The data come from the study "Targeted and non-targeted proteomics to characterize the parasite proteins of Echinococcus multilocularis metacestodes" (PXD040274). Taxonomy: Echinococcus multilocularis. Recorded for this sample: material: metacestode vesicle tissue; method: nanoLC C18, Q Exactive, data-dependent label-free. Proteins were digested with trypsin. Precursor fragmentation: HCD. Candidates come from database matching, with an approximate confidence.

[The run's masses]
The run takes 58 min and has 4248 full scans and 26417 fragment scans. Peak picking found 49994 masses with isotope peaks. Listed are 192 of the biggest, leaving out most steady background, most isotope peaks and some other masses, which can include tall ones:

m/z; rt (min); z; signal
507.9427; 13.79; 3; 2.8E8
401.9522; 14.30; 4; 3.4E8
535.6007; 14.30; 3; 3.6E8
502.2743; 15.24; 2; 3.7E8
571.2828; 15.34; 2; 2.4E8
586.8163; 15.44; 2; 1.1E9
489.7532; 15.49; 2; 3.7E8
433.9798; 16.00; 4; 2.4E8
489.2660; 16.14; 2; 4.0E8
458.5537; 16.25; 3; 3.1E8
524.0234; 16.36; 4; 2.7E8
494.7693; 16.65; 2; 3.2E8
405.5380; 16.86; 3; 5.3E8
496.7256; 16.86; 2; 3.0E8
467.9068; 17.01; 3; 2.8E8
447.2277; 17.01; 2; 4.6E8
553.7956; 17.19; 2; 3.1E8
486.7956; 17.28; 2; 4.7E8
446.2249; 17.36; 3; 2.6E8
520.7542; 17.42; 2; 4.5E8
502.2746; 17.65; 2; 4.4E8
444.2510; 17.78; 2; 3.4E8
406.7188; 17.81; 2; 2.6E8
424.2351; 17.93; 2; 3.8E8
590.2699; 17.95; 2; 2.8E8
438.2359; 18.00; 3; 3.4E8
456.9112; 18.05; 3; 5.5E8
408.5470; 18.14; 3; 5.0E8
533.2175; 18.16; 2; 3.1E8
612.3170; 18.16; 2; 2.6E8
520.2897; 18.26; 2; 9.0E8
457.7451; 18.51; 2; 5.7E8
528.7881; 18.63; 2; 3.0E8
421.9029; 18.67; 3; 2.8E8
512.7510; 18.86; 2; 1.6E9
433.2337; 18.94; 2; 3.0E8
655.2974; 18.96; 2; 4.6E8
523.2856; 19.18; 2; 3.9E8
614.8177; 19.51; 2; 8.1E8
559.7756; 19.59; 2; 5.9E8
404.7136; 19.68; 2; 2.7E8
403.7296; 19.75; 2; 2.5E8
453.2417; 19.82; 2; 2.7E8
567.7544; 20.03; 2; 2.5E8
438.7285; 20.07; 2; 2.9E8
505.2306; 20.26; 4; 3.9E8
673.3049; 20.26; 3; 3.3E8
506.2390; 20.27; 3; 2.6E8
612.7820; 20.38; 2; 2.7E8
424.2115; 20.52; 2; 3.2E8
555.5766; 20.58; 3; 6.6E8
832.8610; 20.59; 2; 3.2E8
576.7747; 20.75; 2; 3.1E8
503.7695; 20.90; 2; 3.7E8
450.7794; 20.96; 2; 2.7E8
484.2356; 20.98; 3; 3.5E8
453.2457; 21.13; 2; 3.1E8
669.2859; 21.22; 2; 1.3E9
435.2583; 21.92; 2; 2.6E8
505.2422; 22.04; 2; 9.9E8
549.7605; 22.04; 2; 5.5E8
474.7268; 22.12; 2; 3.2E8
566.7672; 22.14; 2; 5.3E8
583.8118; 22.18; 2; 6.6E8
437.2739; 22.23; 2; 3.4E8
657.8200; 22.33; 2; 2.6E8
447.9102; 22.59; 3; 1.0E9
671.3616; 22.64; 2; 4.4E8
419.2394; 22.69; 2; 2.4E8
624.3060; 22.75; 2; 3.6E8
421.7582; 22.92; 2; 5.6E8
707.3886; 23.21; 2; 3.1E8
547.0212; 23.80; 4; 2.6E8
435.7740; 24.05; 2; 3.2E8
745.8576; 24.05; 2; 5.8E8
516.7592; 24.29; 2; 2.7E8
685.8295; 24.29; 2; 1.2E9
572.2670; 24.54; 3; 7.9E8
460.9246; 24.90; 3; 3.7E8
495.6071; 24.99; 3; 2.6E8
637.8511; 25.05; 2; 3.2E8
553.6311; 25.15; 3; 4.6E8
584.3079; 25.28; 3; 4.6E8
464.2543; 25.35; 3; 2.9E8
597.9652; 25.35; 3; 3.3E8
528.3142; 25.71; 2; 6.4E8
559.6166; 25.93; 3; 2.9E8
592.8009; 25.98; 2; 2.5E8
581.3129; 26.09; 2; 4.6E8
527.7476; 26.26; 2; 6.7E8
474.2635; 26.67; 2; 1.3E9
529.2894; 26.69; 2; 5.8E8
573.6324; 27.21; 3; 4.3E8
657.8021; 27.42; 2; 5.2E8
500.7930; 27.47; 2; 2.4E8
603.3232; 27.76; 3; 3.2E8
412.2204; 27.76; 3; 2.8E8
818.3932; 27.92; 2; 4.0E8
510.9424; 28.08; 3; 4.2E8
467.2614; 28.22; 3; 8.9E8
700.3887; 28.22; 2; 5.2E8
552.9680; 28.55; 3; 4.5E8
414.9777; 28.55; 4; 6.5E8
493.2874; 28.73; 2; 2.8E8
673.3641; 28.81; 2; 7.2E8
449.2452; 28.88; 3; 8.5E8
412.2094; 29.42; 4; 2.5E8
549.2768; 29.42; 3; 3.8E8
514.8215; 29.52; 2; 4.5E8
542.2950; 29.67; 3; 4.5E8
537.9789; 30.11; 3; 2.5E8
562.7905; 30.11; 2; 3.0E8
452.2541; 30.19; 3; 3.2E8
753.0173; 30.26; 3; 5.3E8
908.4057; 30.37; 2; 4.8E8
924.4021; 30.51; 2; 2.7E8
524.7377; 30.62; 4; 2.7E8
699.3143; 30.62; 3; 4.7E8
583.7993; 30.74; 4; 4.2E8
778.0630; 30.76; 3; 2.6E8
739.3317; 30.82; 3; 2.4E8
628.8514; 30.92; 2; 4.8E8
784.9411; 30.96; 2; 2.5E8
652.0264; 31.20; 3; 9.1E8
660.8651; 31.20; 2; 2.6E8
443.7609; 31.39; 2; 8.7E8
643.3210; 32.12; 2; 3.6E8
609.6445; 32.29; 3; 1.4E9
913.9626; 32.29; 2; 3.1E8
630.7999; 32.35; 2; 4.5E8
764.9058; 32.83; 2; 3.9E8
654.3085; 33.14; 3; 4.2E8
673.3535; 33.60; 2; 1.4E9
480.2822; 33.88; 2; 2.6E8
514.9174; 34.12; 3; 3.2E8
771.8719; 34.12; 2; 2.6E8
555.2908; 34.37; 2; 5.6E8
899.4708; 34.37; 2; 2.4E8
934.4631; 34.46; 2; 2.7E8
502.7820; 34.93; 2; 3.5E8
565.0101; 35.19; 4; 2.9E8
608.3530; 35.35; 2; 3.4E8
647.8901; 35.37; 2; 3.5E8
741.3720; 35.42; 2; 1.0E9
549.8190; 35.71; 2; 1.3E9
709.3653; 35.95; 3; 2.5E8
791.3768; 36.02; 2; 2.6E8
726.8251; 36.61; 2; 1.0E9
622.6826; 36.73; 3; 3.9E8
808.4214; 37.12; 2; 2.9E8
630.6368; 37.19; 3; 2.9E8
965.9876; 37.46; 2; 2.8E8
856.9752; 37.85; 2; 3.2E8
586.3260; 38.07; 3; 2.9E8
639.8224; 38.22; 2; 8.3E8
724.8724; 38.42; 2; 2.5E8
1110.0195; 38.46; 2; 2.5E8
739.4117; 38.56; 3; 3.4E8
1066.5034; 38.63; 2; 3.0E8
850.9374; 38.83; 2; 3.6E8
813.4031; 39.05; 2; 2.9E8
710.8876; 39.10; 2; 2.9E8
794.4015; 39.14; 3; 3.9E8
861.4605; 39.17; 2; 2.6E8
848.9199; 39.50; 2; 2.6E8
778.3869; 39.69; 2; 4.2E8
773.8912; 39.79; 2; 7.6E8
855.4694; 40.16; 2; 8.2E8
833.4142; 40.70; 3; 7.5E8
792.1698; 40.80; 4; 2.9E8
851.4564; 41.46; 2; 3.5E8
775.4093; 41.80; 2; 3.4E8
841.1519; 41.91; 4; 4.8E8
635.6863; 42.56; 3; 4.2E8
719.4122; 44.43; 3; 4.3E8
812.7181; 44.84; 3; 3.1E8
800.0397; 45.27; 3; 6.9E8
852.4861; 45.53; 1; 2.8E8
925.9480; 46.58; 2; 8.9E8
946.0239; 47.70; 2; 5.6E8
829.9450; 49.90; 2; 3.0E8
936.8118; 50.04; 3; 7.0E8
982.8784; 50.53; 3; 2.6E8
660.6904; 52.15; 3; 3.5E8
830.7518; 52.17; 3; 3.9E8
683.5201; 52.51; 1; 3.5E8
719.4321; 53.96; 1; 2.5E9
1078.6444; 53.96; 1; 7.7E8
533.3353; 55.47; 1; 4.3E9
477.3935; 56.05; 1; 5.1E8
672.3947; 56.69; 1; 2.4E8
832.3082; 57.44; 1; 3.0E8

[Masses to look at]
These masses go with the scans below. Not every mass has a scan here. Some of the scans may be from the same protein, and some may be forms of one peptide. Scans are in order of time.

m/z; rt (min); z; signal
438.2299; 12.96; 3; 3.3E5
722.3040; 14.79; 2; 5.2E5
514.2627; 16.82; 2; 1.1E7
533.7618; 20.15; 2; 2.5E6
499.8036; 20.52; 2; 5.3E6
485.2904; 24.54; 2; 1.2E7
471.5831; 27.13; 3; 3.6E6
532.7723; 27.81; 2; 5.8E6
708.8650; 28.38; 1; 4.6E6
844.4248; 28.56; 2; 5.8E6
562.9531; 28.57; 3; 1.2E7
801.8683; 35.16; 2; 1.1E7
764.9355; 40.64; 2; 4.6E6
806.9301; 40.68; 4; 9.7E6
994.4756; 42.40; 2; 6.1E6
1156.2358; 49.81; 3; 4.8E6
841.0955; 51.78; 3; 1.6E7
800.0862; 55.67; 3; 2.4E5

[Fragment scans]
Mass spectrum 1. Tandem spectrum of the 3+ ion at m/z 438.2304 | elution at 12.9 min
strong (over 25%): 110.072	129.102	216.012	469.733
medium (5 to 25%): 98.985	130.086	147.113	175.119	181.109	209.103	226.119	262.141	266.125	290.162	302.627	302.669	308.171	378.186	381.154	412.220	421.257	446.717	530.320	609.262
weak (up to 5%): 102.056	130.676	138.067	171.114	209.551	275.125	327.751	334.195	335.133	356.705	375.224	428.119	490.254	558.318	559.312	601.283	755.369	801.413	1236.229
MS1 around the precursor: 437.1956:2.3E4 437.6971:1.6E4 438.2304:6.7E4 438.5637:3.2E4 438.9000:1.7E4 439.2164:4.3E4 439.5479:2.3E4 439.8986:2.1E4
Putative IDs:
1. HAVLHHQDIDK [0.99]
Source protein: 2-oxoglutarate dehydrogenase, mitochondrial (EmuJ_000429700, A0A068XXW5)
Fragment ions:
110.072  Imm-H
129.102  y(1)-18
130.086  y(1)-17
147.113  y(1)
171.114  internal AV
181.109  a(2)
209.103  b(2)
262.141  y(2)
266.125  internal HQ
275.125  internal HH
290.162  b(3)-18
308.171  b(3)
375.224  y(3)
378.186  y(6)^2
381.154  internal HQD
412.220  b(7)^2
421.257  b(4)
446.717  y(7)^2
469.733  b(8)^2
490.254  y(4)
530.320  a(5)
558.318  b(5)
601.283  y(5)-17
755.369  y(6)

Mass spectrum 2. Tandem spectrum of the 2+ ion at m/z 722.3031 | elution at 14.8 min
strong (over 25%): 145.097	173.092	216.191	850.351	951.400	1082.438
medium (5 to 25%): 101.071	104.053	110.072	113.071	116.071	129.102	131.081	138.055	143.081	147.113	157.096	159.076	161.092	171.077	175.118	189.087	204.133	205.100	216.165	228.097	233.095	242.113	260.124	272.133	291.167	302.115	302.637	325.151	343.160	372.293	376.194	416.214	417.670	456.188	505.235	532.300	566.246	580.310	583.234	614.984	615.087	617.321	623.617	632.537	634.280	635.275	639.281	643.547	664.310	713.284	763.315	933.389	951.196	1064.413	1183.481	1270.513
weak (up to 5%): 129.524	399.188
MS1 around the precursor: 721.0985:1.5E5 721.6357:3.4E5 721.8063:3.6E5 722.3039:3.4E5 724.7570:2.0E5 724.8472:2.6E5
Putative IDs:
1. TASTMTSEEESNR via the M+1 peak [0.90]
Source protein: Golgin subfamily A (EmuJ_000517600, A0A068Y3Z7)
Fragment ions:
104.053  Imm-M
131.081  internal AS-28
145.097  a(2)
159.076  internal AS
161.092  internal ST-28
171.077  internal ST-18
173.092  b(2)
175.118  y(1)
189.087  internal ST
205.100  internal TM-28
233.095  internal TM
242.113  b(3)-18
260.124  b(3)
272.133  y(2)-17
343.160  b(4)-18
376.194  y(3)
505.235  y(4)
634.280  y(5)
713.284  p-17^2
763.315  y(6)
850.351  y(7)
933.389  y(8)-18
951.400  y(8)
1082.438  y(9)
1183.481  y(10)
1270.513  y(11)

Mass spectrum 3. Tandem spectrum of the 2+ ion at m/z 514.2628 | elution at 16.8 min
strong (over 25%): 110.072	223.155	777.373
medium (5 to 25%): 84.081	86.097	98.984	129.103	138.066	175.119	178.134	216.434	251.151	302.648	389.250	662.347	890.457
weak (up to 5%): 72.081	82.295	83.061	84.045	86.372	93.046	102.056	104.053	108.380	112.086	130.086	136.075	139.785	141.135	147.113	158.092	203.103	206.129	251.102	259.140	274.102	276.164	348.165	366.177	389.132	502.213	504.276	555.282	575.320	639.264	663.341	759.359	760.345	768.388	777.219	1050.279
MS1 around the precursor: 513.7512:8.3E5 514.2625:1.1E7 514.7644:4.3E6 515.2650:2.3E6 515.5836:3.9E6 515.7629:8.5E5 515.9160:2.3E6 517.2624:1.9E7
Putative IDs:
1. HIDSADLTR [0.99]
Source protein: 2-oxoglutarate dehydrogenase, mitochondrial (EmuJ_000429700, A0A068XXW5)
Fragment ions:
86.097  Imm-L/I
110.072  Imm-H
112.086  Imm-R-17
158.092  y(1)-17
175.119  y(1)
223.155  a(2)
251.151  b(2)
259.140  y(2)-17
274.102  internal DSA
276.164  y(2)
348.165  b(3)-18
366.177  b(3)
389.132  internal DSAD
389.250  y(3)
504.276  y(4)
575.320  y(5)
662.347  y(6)
759.359  y(7)-18
760.345  y(7)-17
777.373  y(7)
890.457  y(8)

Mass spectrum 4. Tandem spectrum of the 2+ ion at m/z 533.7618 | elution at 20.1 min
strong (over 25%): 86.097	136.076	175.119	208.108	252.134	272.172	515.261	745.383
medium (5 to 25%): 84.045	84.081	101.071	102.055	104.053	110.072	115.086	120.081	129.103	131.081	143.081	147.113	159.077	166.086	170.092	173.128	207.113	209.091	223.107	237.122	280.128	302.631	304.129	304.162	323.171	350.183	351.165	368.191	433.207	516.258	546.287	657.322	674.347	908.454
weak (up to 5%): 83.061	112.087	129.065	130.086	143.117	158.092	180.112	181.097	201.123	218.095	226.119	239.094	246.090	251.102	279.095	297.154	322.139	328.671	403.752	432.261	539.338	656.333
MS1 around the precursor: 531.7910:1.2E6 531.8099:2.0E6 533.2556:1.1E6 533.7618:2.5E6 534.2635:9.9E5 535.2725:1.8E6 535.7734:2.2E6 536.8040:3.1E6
Putative IDs:
1. ASYAQLEER [0.99]
Source protein: Golgin subfamily A (EmuJ_000517600, A0A068Y3Z7)
Fragment ions:
84.045  Imm-E-18
86.097  Imm-L/I
101.071  Imm-Q
102.055  Imm-E
112.087  Imm-R-17
131.081  a(2)
136.076  Imm-Y
158.092  y(1)-17
159.077  b(2)
175.119  y(1)
223.107  internal SY-28
251.102  internal SY
304.129  b(3)-18
304.162  y(2)
322.139  b(3)
328.671  y(5)-18^2
433.207  y(3)
546.287  y(4)
656.333  y(5)-18
657.322  y(5)-17
674.347  y(5)
745.383  y(6)
908.454  y(7)

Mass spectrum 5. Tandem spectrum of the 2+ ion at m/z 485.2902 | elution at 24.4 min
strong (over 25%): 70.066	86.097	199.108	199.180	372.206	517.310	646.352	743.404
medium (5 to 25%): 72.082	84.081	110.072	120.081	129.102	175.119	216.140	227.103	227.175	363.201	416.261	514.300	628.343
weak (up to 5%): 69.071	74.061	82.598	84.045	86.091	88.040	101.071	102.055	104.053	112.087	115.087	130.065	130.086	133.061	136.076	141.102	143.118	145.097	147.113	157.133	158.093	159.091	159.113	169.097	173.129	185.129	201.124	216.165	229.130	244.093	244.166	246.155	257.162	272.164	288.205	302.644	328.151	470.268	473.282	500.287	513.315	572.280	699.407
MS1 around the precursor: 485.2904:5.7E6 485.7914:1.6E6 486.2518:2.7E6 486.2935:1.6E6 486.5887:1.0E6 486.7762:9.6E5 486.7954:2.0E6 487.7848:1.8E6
Putative IDs:
1. LIPETGLAR [0.99]
Source protein: 2-oxoglutarate dehydrogenase, mitochondrial (EmuJ_000429700, A0A068XXW5)
Fragment ions:
70.066  Imm-P
74.061  Imm-T
84.045  Imm-E-18
86.097  Imm-L/I
102.055  Imm-E
112.087  Imm-R-17
157.133  internal LA-28
158.093  y(1)-17
175.119  y(1)
185.129  internal LA
199.108  internal PE-28
199.180  a(2)
227.103  internal PE
227.175  b(2)
229.130  y(2)-17
246.155  y(2)
328.151  internal PET
363.201  y(7)-18^2
372.206  y(7)^2
416.261  y(4)
500.287  y(5)-17
517.310  y(5)
628.343  y(6)-18
646.352  y(6)
743.404  y(7)

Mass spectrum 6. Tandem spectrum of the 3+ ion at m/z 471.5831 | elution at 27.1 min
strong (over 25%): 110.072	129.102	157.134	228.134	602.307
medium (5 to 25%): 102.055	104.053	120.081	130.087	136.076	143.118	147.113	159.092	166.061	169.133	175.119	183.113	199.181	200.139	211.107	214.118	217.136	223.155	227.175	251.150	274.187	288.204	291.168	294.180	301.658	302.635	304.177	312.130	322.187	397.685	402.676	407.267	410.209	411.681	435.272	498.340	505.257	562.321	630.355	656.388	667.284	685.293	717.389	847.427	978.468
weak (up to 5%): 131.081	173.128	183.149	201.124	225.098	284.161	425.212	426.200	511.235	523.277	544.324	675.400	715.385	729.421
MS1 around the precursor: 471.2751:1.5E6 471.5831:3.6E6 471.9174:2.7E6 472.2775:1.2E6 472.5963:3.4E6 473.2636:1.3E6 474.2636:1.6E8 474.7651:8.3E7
Putative IDs:
1. AIHLMESSHIFK [0.99]
Source protein: 2-oxoglutarate dehydrogenase, mitochondrial (EmuJ_000429700, A0A068XXW5)
Fragment ions:
102.055  Imm-E
104.053  Imm-M
110.072  Imm-H
120.081  Imm-F
129.102  y(1)-18
130.087  y(1)-17
147.113  y(1)
157.134  a(2)
294.180  y(2)
304.177  b(3)-18
312.130  internal SSH
322.187  b(3)
407.267  y(3)
410.209  y(10)^3
425.212  internal SSHI
426.200  b(8)-18^2
435.272  b(4)
511.235  internal HLME
544.324  y(4)
847.427  y(7)
978.468  y(8)

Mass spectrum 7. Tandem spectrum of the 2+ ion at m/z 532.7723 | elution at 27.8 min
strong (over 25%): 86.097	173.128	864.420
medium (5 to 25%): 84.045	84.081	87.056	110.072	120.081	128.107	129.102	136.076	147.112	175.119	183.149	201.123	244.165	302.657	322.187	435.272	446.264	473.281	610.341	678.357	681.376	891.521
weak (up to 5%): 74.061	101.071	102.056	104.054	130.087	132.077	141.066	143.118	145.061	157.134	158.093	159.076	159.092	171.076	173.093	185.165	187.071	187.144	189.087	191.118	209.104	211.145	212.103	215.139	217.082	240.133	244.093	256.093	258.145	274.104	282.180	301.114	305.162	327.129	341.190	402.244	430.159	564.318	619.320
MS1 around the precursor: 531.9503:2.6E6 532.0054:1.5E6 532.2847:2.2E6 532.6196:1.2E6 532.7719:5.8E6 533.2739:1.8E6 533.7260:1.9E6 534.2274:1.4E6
Putative IDs:
1. SIGENELFR [0.99]
Source protein: KH domain containing RNA binding signal (EmuJ_000507000, A0A068XZB5)
Fragment ions:
84.045  Imm-E-18
86.097  Imm-L/I
87.056  Imm-N
102.056  Imm-E
120.081  Imm-F
158.093  y(1)-17
159.076  internal GE-28
173.128  a(2)
175.119  y(1)
187.071  internal GE
201.123  b(2)
240.133  b(3)-18
244.093  internal EN
258.145  b(3)
301.114  internal GEN
305.162  y(2)-17
322.187  y(2)
430.159  internal GENE
435.272  y(3)
564.318  y(4)
678.357  y(5)
864.420  y(7)
Probably mixed in: SGITDGTAPIAHALNR [z=3] - b(2) 145.061, y(3) 402.244, y(4) 473.281, y(5) 610.341, y(6) 681.376, y(8) 891.521

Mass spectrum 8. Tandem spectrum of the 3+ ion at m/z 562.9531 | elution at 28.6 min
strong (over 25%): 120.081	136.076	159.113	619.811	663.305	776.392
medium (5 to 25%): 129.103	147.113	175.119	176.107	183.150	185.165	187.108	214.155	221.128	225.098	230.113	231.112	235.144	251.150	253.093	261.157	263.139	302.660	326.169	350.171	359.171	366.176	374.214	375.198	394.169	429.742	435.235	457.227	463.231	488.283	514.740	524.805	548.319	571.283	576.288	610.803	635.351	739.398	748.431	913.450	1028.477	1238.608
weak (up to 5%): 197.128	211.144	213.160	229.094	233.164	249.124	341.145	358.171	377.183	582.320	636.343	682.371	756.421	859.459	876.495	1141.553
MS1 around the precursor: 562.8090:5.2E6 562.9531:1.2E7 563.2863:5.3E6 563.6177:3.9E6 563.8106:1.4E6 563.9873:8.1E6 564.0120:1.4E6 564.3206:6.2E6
Putative IDs:
1. SVYVPLDHLSSDQAR [0.99]
Source protein: 2-oxoglutarate dehydrogenase, mitochondrial (EmuJ_000429700, A0A068XXW5)
Fragment ions:
136.076  Imm-Y
159.113  a(2)
175.119  y(1)
183.150  internal PL-28
187.108  b(2)
197.128  internal VP
211.144  internal PL
225.098  internal DH-28
235.144  internal VY-28
251.150  internal HL
253.093  internal DH
263.139  internal VY
326.169  internal PLD
350.171  b(3)
366.176  internal LDH
374.214  y(3)
457.227  y(8)^2
463.231  internal PLDH
514.740  y(9)^2
571.283  y(10)^2
610.803  y(11)-18^2
619.811  y(11)^2
663.305  y(6)
776.392  y(7)
913.450  y(8)
1028.477  y(9)
1141.553  y(10)
1238.608  y(11)
Probably mixed in: FTQIFINNK [z=2] - y(1) 147.113, b(2) 249.124, y(2) 261.157, y(3) 375.198, b(3) 377.183, y(4) 488.283, y(5) 635.351, y(6) 748.431, y(7) 876.495

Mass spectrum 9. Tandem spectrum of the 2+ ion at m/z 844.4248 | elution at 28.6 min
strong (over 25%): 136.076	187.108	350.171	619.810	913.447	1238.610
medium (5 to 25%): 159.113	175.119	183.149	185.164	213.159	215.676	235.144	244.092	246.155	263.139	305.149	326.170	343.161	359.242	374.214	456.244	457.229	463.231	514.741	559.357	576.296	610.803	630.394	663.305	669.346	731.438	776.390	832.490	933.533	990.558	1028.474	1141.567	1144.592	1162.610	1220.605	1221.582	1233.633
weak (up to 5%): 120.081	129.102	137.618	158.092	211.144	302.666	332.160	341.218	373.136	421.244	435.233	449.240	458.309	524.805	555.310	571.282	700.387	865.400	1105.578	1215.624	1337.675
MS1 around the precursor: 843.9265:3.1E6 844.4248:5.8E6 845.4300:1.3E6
Putative IDs:
1. SVYVPLDHLSSDQAR via the M+1 peak [0.99]
Source protein: 2-oxoglutarate dehydrogenase, mitochondrial (EmuJ_000429700, A0A068XXW5)
Fragment ions:
136.076  Imm-Y
158.092  y(1)-17
159.113  a(2)
175.119  y(1)
183.149  internal PL-28
187.108  b(2)
211.144  internal PL
235.144  internal VY-28
244.092  internal DQ
246.155  y(2)
263.139  internal VY
326.170  internal PLD
332.160  b(3)-18
350.171  b(3)
374.214  y(3)
421.244  a(4)
449.240  b(4)
457.229  y(8)^2
463.231  internal PLDH
514.741  y(9)^2
571.282  y(10)^2
610.803  y(11)-18^2
619.810  y(11)^2
663.305  y(6)
669.346  y(12)^2
776.390  y(7)
913.447  y(8)
1028.474  y(9)
1141.567  y(10)
1220.605  y(11)-18
1221.582  y(11)-17
1238.610  y(11)
1337.675  y(12)

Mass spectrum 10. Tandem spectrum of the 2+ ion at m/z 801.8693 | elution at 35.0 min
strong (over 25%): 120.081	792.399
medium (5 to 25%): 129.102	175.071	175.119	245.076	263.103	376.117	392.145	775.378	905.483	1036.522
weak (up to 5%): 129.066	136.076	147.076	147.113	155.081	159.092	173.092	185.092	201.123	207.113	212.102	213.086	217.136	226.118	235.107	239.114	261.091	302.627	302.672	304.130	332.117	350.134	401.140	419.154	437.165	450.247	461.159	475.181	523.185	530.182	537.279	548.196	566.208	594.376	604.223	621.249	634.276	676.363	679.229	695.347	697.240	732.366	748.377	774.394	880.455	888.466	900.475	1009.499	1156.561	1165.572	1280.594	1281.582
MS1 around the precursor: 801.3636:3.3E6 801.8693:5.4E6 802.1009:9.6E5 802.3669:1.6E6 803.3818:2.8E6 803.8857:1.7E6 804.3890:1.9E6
Putative IDs:
1. SSFDEMLPGTSFQR via the M+1 peak [0.99]
Source protein: 2-oxoglutarate dehydrogenase, mitochondrial (EmuJ_000429700, A0A068XXW5)
Fragment ions:
120.081  Imm-F
147.076  a(2)
155.081  internal PG
175.071  b(2)
175.119  y(1)
207.113  internal SF-28
235.107  internal SF
245.076  internal DE
261.091  internal EM
263.103  internal FD
304.130  b(3)-18
350.134  internal SFD
376.117  internal DEM
392.145  internal FDE
419.154  b(4)-18
437.165  b(4)
450.247  y(3)
523.185  internal FDEM
537.279  y(4)
548.196  b(5)-18
566.208  b(5)
695.347  y(6)
774.394  y(7)-18
775.378  y(7)-17
792.399  y(7)
905.483  y(8)
1036.522  y(9)
1165.572  y(10)
1280.594  y(11)

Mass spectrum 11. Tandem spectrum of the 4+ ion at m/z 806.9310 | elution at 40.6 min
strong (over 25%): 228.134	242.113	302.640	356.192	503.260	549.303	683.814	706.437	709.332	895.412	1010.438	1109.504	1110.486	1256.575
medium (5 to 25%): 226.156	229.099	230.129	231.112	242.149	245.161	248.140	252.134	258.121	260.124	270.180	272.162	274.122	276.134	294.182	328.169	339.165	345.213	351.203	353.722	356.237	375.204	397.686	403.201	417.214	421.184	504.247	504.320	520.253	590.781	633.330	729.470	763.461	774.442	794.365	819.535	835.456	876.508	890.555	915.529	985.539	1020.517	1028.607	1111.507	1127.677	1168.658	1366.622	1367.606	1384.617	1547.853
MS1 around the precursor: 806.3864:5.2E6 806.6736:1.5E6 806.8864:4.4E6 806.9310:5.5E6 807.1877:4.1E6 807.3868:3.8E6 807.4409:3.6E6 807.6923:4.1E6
Putative IDs: no reliable match
Some peaks fit a peptide that may have been co-isolated: NIQFVDWC(+57.02)PTGFK [z=2] - b(2) 228.134, y(2) 294.182, y(3) 351.203, b(3) 356.192, b(4) 503.260, y(5) 549.303, y(6) 709.332, y(7) 895.412, y(8) 1010.438, y(9) 1109.504, y(10) 1256.575

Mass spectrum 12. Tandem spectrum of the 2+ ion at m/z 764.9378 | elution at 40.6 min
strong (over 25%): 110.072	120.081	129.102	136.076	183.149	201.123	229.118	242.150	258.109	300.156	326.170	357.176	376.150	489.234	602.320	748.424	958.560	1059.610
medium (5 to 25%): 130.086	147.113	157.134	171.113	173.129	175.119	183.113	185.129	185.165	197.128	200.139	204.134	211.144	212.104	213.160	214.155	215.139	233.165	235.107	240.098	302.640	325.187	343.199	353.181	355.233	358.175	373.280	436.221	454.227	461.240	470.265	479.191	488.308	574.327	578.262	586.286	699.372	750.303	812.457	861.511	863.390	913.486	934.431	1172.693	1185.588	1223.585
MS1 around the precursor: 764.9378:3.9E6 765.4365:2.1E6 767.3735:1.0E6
Putative IDs:
1. VEQLTPLPYDLIK [0.99]
Source protein: 2-oxoglutarate dehydrogenase, mitochondrial (EmuJ_000429700, A0A068XXW5)
Fragment ions:
129.102  y(1)-18
130.086  y(1)-17
136.076  Imm-Y
147.113  y(1)
201.123  a(2)
229.118  b(2)
325.187  internal QLT-18
343.199  internal QLT
357.176  b(3)
373.280  y(3)
376.150  internal PYD
470.265  b(4)
488.308  y(4)
489.234  internal LPYD
586.286  internal PLPYD
602.320  internal PYDLI
699.372  internal PLPYDL
748.424  y(6)
861.511  y(7)
958.560  y(8)
1059.610  y(9)
1172.693  y(10)
Probably mixed in: IADFFALGDVC(+57.02)DGK [z=2] - b(2) 185.129, y(2) 204.134, b(3) 300.156, y(4) 479.191, y(5) 578.262, y(8) 863.390, y(9) 934.431

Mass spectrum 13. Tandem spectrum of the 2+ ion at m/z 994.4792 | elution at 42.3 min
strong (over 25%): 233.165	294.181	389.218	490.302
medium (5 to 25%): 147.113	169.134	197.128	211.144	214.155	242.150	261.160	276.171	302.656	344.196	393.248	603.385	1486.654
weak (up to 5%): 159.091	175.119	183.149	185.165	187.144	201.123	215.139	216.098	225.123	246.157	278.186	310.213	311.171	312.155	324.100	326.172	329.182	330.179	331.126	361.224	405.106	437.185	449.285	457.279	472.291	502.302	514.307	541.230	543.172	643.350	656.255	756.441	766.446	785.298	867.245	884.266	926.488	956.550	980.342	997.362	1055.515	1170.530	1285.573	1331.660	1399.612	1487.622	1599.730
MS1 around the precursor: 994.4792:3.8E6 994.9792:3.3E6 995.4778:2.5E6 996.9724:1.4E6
Putative IDs:
1. FLQLSNDDEC(+57.02)YIPVFK [0.99]
Source protein: 2-oxoglutarate dehydrogenase, mitochondrial (EmuJ_000429700, A0A068XXW5)
Fragment ions:
147.113  y(1)
169.134  internal PV-28
183.149  internal IP-28
197.128  internal PV
201.123  internal LS
211.144  internal IP
214.155  internal LQ-28
233.165  a(2)
242.150  internal LQ
261.160  b(2)
276.171  y(2)-18
294.181  y(2)
310.213  internal IPV
311.171  internal QLS-18
324.100  internal C(+57.02)Y
329.182  internal QLS
344.196  internal PVF
361.224  a(3)
389.218  b(3)
393.248  y(3)
405.106  internal DEC(+57.02)
437.185  internal C(+57.02)YI
457.279  internal IPVF
472.291  y(4)-18
490.302  y(4)
502.302  b(4)
603.385  y(5)
766.446  y(6)
926.488  y(7)
1055.515  y(8)
1285.573  y(10)
1399.612  y(11)
1486.654  y(12)
1599.730  y(13)

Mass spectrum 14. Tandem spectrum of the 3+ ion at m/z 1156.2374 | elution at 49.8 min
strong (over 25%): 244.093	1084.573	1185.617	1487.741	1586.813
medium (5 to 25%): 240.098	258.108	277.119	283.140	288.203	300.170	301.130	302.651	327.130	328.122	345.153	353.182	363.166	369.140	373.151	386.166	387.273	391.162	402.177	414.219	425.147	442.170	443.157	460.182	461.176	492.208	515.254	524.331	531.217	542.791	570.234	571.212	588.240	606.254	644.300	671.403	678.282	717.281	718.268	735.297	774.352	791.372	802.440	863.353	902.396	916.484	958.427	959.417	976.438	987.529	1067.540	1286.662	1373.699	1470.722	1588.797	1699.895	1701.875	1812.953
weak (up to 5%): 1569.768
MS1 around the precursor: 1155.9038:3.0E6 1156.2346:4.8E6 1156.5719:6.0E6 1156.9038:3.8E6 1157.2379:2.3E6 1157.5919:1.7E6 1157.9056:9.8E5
Putative IDs:
1. ENFSQEQLFETNWIIVNSTTPANMFHVLR via the M+1 peak [0.98]
Source protein: 2-oxoglutarate dehydrogenase, mitochondrial (EmuJ_000429700, A0A068XXW5)
Fragment ions:
240.098  internal QE-18
244.093  b(2)
258.108  internal QE
277.119  internal FE
283.140  internal PAN
288.203  y(2)
300.170  internal WI
301.130  internal NW
363.166  a(3)
373.151  b(3)-18
386.166  internal QEQ
387.273  y(3)
391.162  b(3)
402.177  internal TNW
460.182  b(4)-18
492.208  internal FSQE
524.331  y(4)
531.217  internal ETNW
542.791  y(9)^2
588.240  b(5)-18
606.254  b(5)
671.403  y(5)
717.281  b(6)-18
718.268  b(6)-17
735.297  b(6)
802.440  y(6)
863.353  b(7)
916.484  y(7)
958.427  b(8)-18
959.417  b(8)-17
976.438  b(8)
987.529  y(8)
1067.540  y(9)-17
1084.573  y(9)
1185.617  y(10)
1286.662  y(11)
1373.699  y(12)
1470.722  y(13)-17
1487.741  y(13)
1586.813  y(14)
1699.895  y(15)

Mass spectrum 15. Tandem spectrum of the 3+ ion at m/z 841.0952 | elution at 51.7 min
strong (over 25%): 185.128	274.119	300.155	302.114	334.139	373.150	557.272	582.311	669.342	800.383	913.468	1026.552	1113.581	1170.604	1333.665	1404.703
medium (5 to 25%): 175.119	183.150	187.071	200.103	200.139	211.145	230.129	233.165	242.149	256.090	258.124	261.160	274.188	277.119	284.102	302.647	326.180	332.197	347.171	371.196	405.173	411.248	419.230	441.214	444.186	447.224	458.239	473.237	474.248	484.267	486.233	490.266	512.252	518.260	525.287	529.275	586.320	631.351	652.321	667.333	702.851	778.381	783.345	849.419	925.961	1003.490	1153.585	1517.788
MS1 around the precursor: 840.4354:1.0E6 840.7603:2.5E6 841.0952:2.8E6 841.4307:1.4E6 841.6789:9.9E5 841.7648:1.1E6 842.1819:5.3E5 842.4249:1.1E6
Putative IDs:
1. LADWALGEFLAYGSLLMSGNHVR via the M+1 peak [0.99]
Source protein: 2-oxoglutarate dehydrogenase, mitochondrial (EmuJ_000429700, A0A068XXW5)
Fragment ions:
175.119  y(1)
185.128  b(2)
187.071  internal AD
230.129  internal WA-28
233.165  internal FL-28
242.149  internal ALG
258.124  internal WA
261.160  internal FL
274.119  internal DW-28
274.188  y(2)
277.119  internal EF
300.155  b(3)
302.114  internal DW
332.197  internal FLA
334.139  internal GEF
373.150  internal ADW
411.248  y(3)
444.186  internal ADWA
447.224  internal LGEF
458.239  a(4)
486.233  b(4)
525.287  y(4)
529.275  a(5)
557.272  b(5)
582.311  y(5)
652.321  y(6)-17
667.333  y(12)^2
669.342  y(6)
702.851  y(13)^2
800.383  y(7)
913.468  y(8)
925.961  y(17)^2
1003.490  b(9)
1026.552  y(9)
1113.581  y(10)
1153.585  y(11)-17
1170.604  y(11)
1333.665  y(12)
1404.703  y(13)
1517.788  y(14)

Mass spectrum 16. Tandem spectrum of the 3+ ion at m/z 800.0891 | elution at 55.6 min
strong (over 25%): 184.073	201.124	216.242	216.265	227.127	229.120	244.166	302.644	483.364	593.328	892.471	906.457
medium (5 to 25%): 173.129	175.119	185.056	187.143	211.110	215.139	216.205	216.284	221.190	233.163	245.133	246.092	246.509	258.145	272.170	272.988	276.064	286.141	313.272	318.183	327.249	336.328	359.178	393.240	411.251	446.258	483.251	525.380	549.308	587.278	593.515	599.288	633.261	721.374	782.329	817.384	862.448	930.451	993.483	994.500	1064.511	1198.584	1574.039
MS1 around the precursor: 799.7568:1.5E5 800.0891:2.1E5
Putative IDs: no peptide assigned

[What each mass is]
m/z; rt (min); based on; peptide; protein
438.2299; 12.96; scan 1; HAVLHHQDIDK; 2-oxoglutarate dehydrogenase, mitochondrial (A0A068XXW5)
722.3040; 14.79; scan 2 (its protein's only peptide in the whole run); TASTMTSEEESNR via the M+1 peak; Golgin subfamily A (A0A068Y3Z7) (rests on one peptide)
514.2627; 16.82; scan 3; HIDSADLTR; 2-oxoglutarate dehydrogenase, mitochondrial (A0A068XXW5)
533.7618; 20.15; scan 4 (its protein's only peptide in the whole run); ASYAQLEER; Golgin subfamily A (A0A068Y3Z7) (rests on one peptide)
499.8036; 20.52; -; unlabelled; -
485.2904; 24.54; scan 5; LIPETGLAR; 2-oxoglutarate dehydrogenase, mitochondrial (A0A068XXW5)
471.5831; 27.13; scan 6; AIHLMESSHIFK; 2-oxoglutarate dehydrogenase, mitochondrial (A0A068XXW5)
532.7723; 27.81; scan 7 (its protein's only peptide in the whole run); SIGENELFR; KH domain containing RNA binding signal (A0A068XZB5) (rests on one peptide)
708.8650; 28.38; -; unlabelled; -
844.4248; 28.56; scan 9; SVYVPLDHLSSDQAR via the M+1 peak; 2-oxoglutarate dehydrogenase, mitochondrial (A0A068XXW5)
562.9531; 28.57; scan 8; SVYVPLDHLSSDQAR; 2-oxoglutarate dehydrogenase, mitochondrial (A0A068XXW5)
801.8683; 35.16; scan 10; SSFDEMLPGTSFQR via the M+1 peak; 2-oxoglutarate dehydrogenase, mitochondrial (A0A068XXW5)
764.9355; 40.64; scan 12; VEQLTPLPYDLIK; 2-oxoglutarate dehydrogenase, mitochondrial (A0A068XXW5)
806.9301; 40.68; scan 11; unlabelled; -
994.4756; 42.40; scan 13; FLQLSNDDEC(+57.02)YIPVFK; 2-oxoglutarate dehydrogenase, mitochondrial (A0A068XXW5)
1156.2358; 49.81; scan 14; ENFSQEQLFETNWIIVNSTTPANMFHVLR via the M+1 peak; 2-oxoglutarate dehydrogenase, mitochondrial (A0A068XXW5)
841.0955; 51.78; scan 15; LADWALGEFLAYGSLLMSGNHVR via the M+1 peak; 2-oxoglutarate dehydrogenase, mitochondrial (A0A068XXW5)
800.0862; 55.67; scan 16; unlabelled; -

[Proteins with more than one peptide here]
- Scans 1, 3, 5, 6, 8, 9, 10, 12, 13, 14 and 15: 10 peptides of 2-oxoglutarate dehydrogenase, mitochondrial (EmuJ_000429700, A0A068XXW5). These scans cover residues 627-649, 664-689, 775-819, 846-868, 891-899, 906-918 and 982-993 of its 999 residues.
- Scans 2 and 4: 2 peptides of Golgin subfamily A (EmuJ_000517600, A0A068Y3Z7). These scans cover residues 638-650 and 900-908 of its 1093 residues.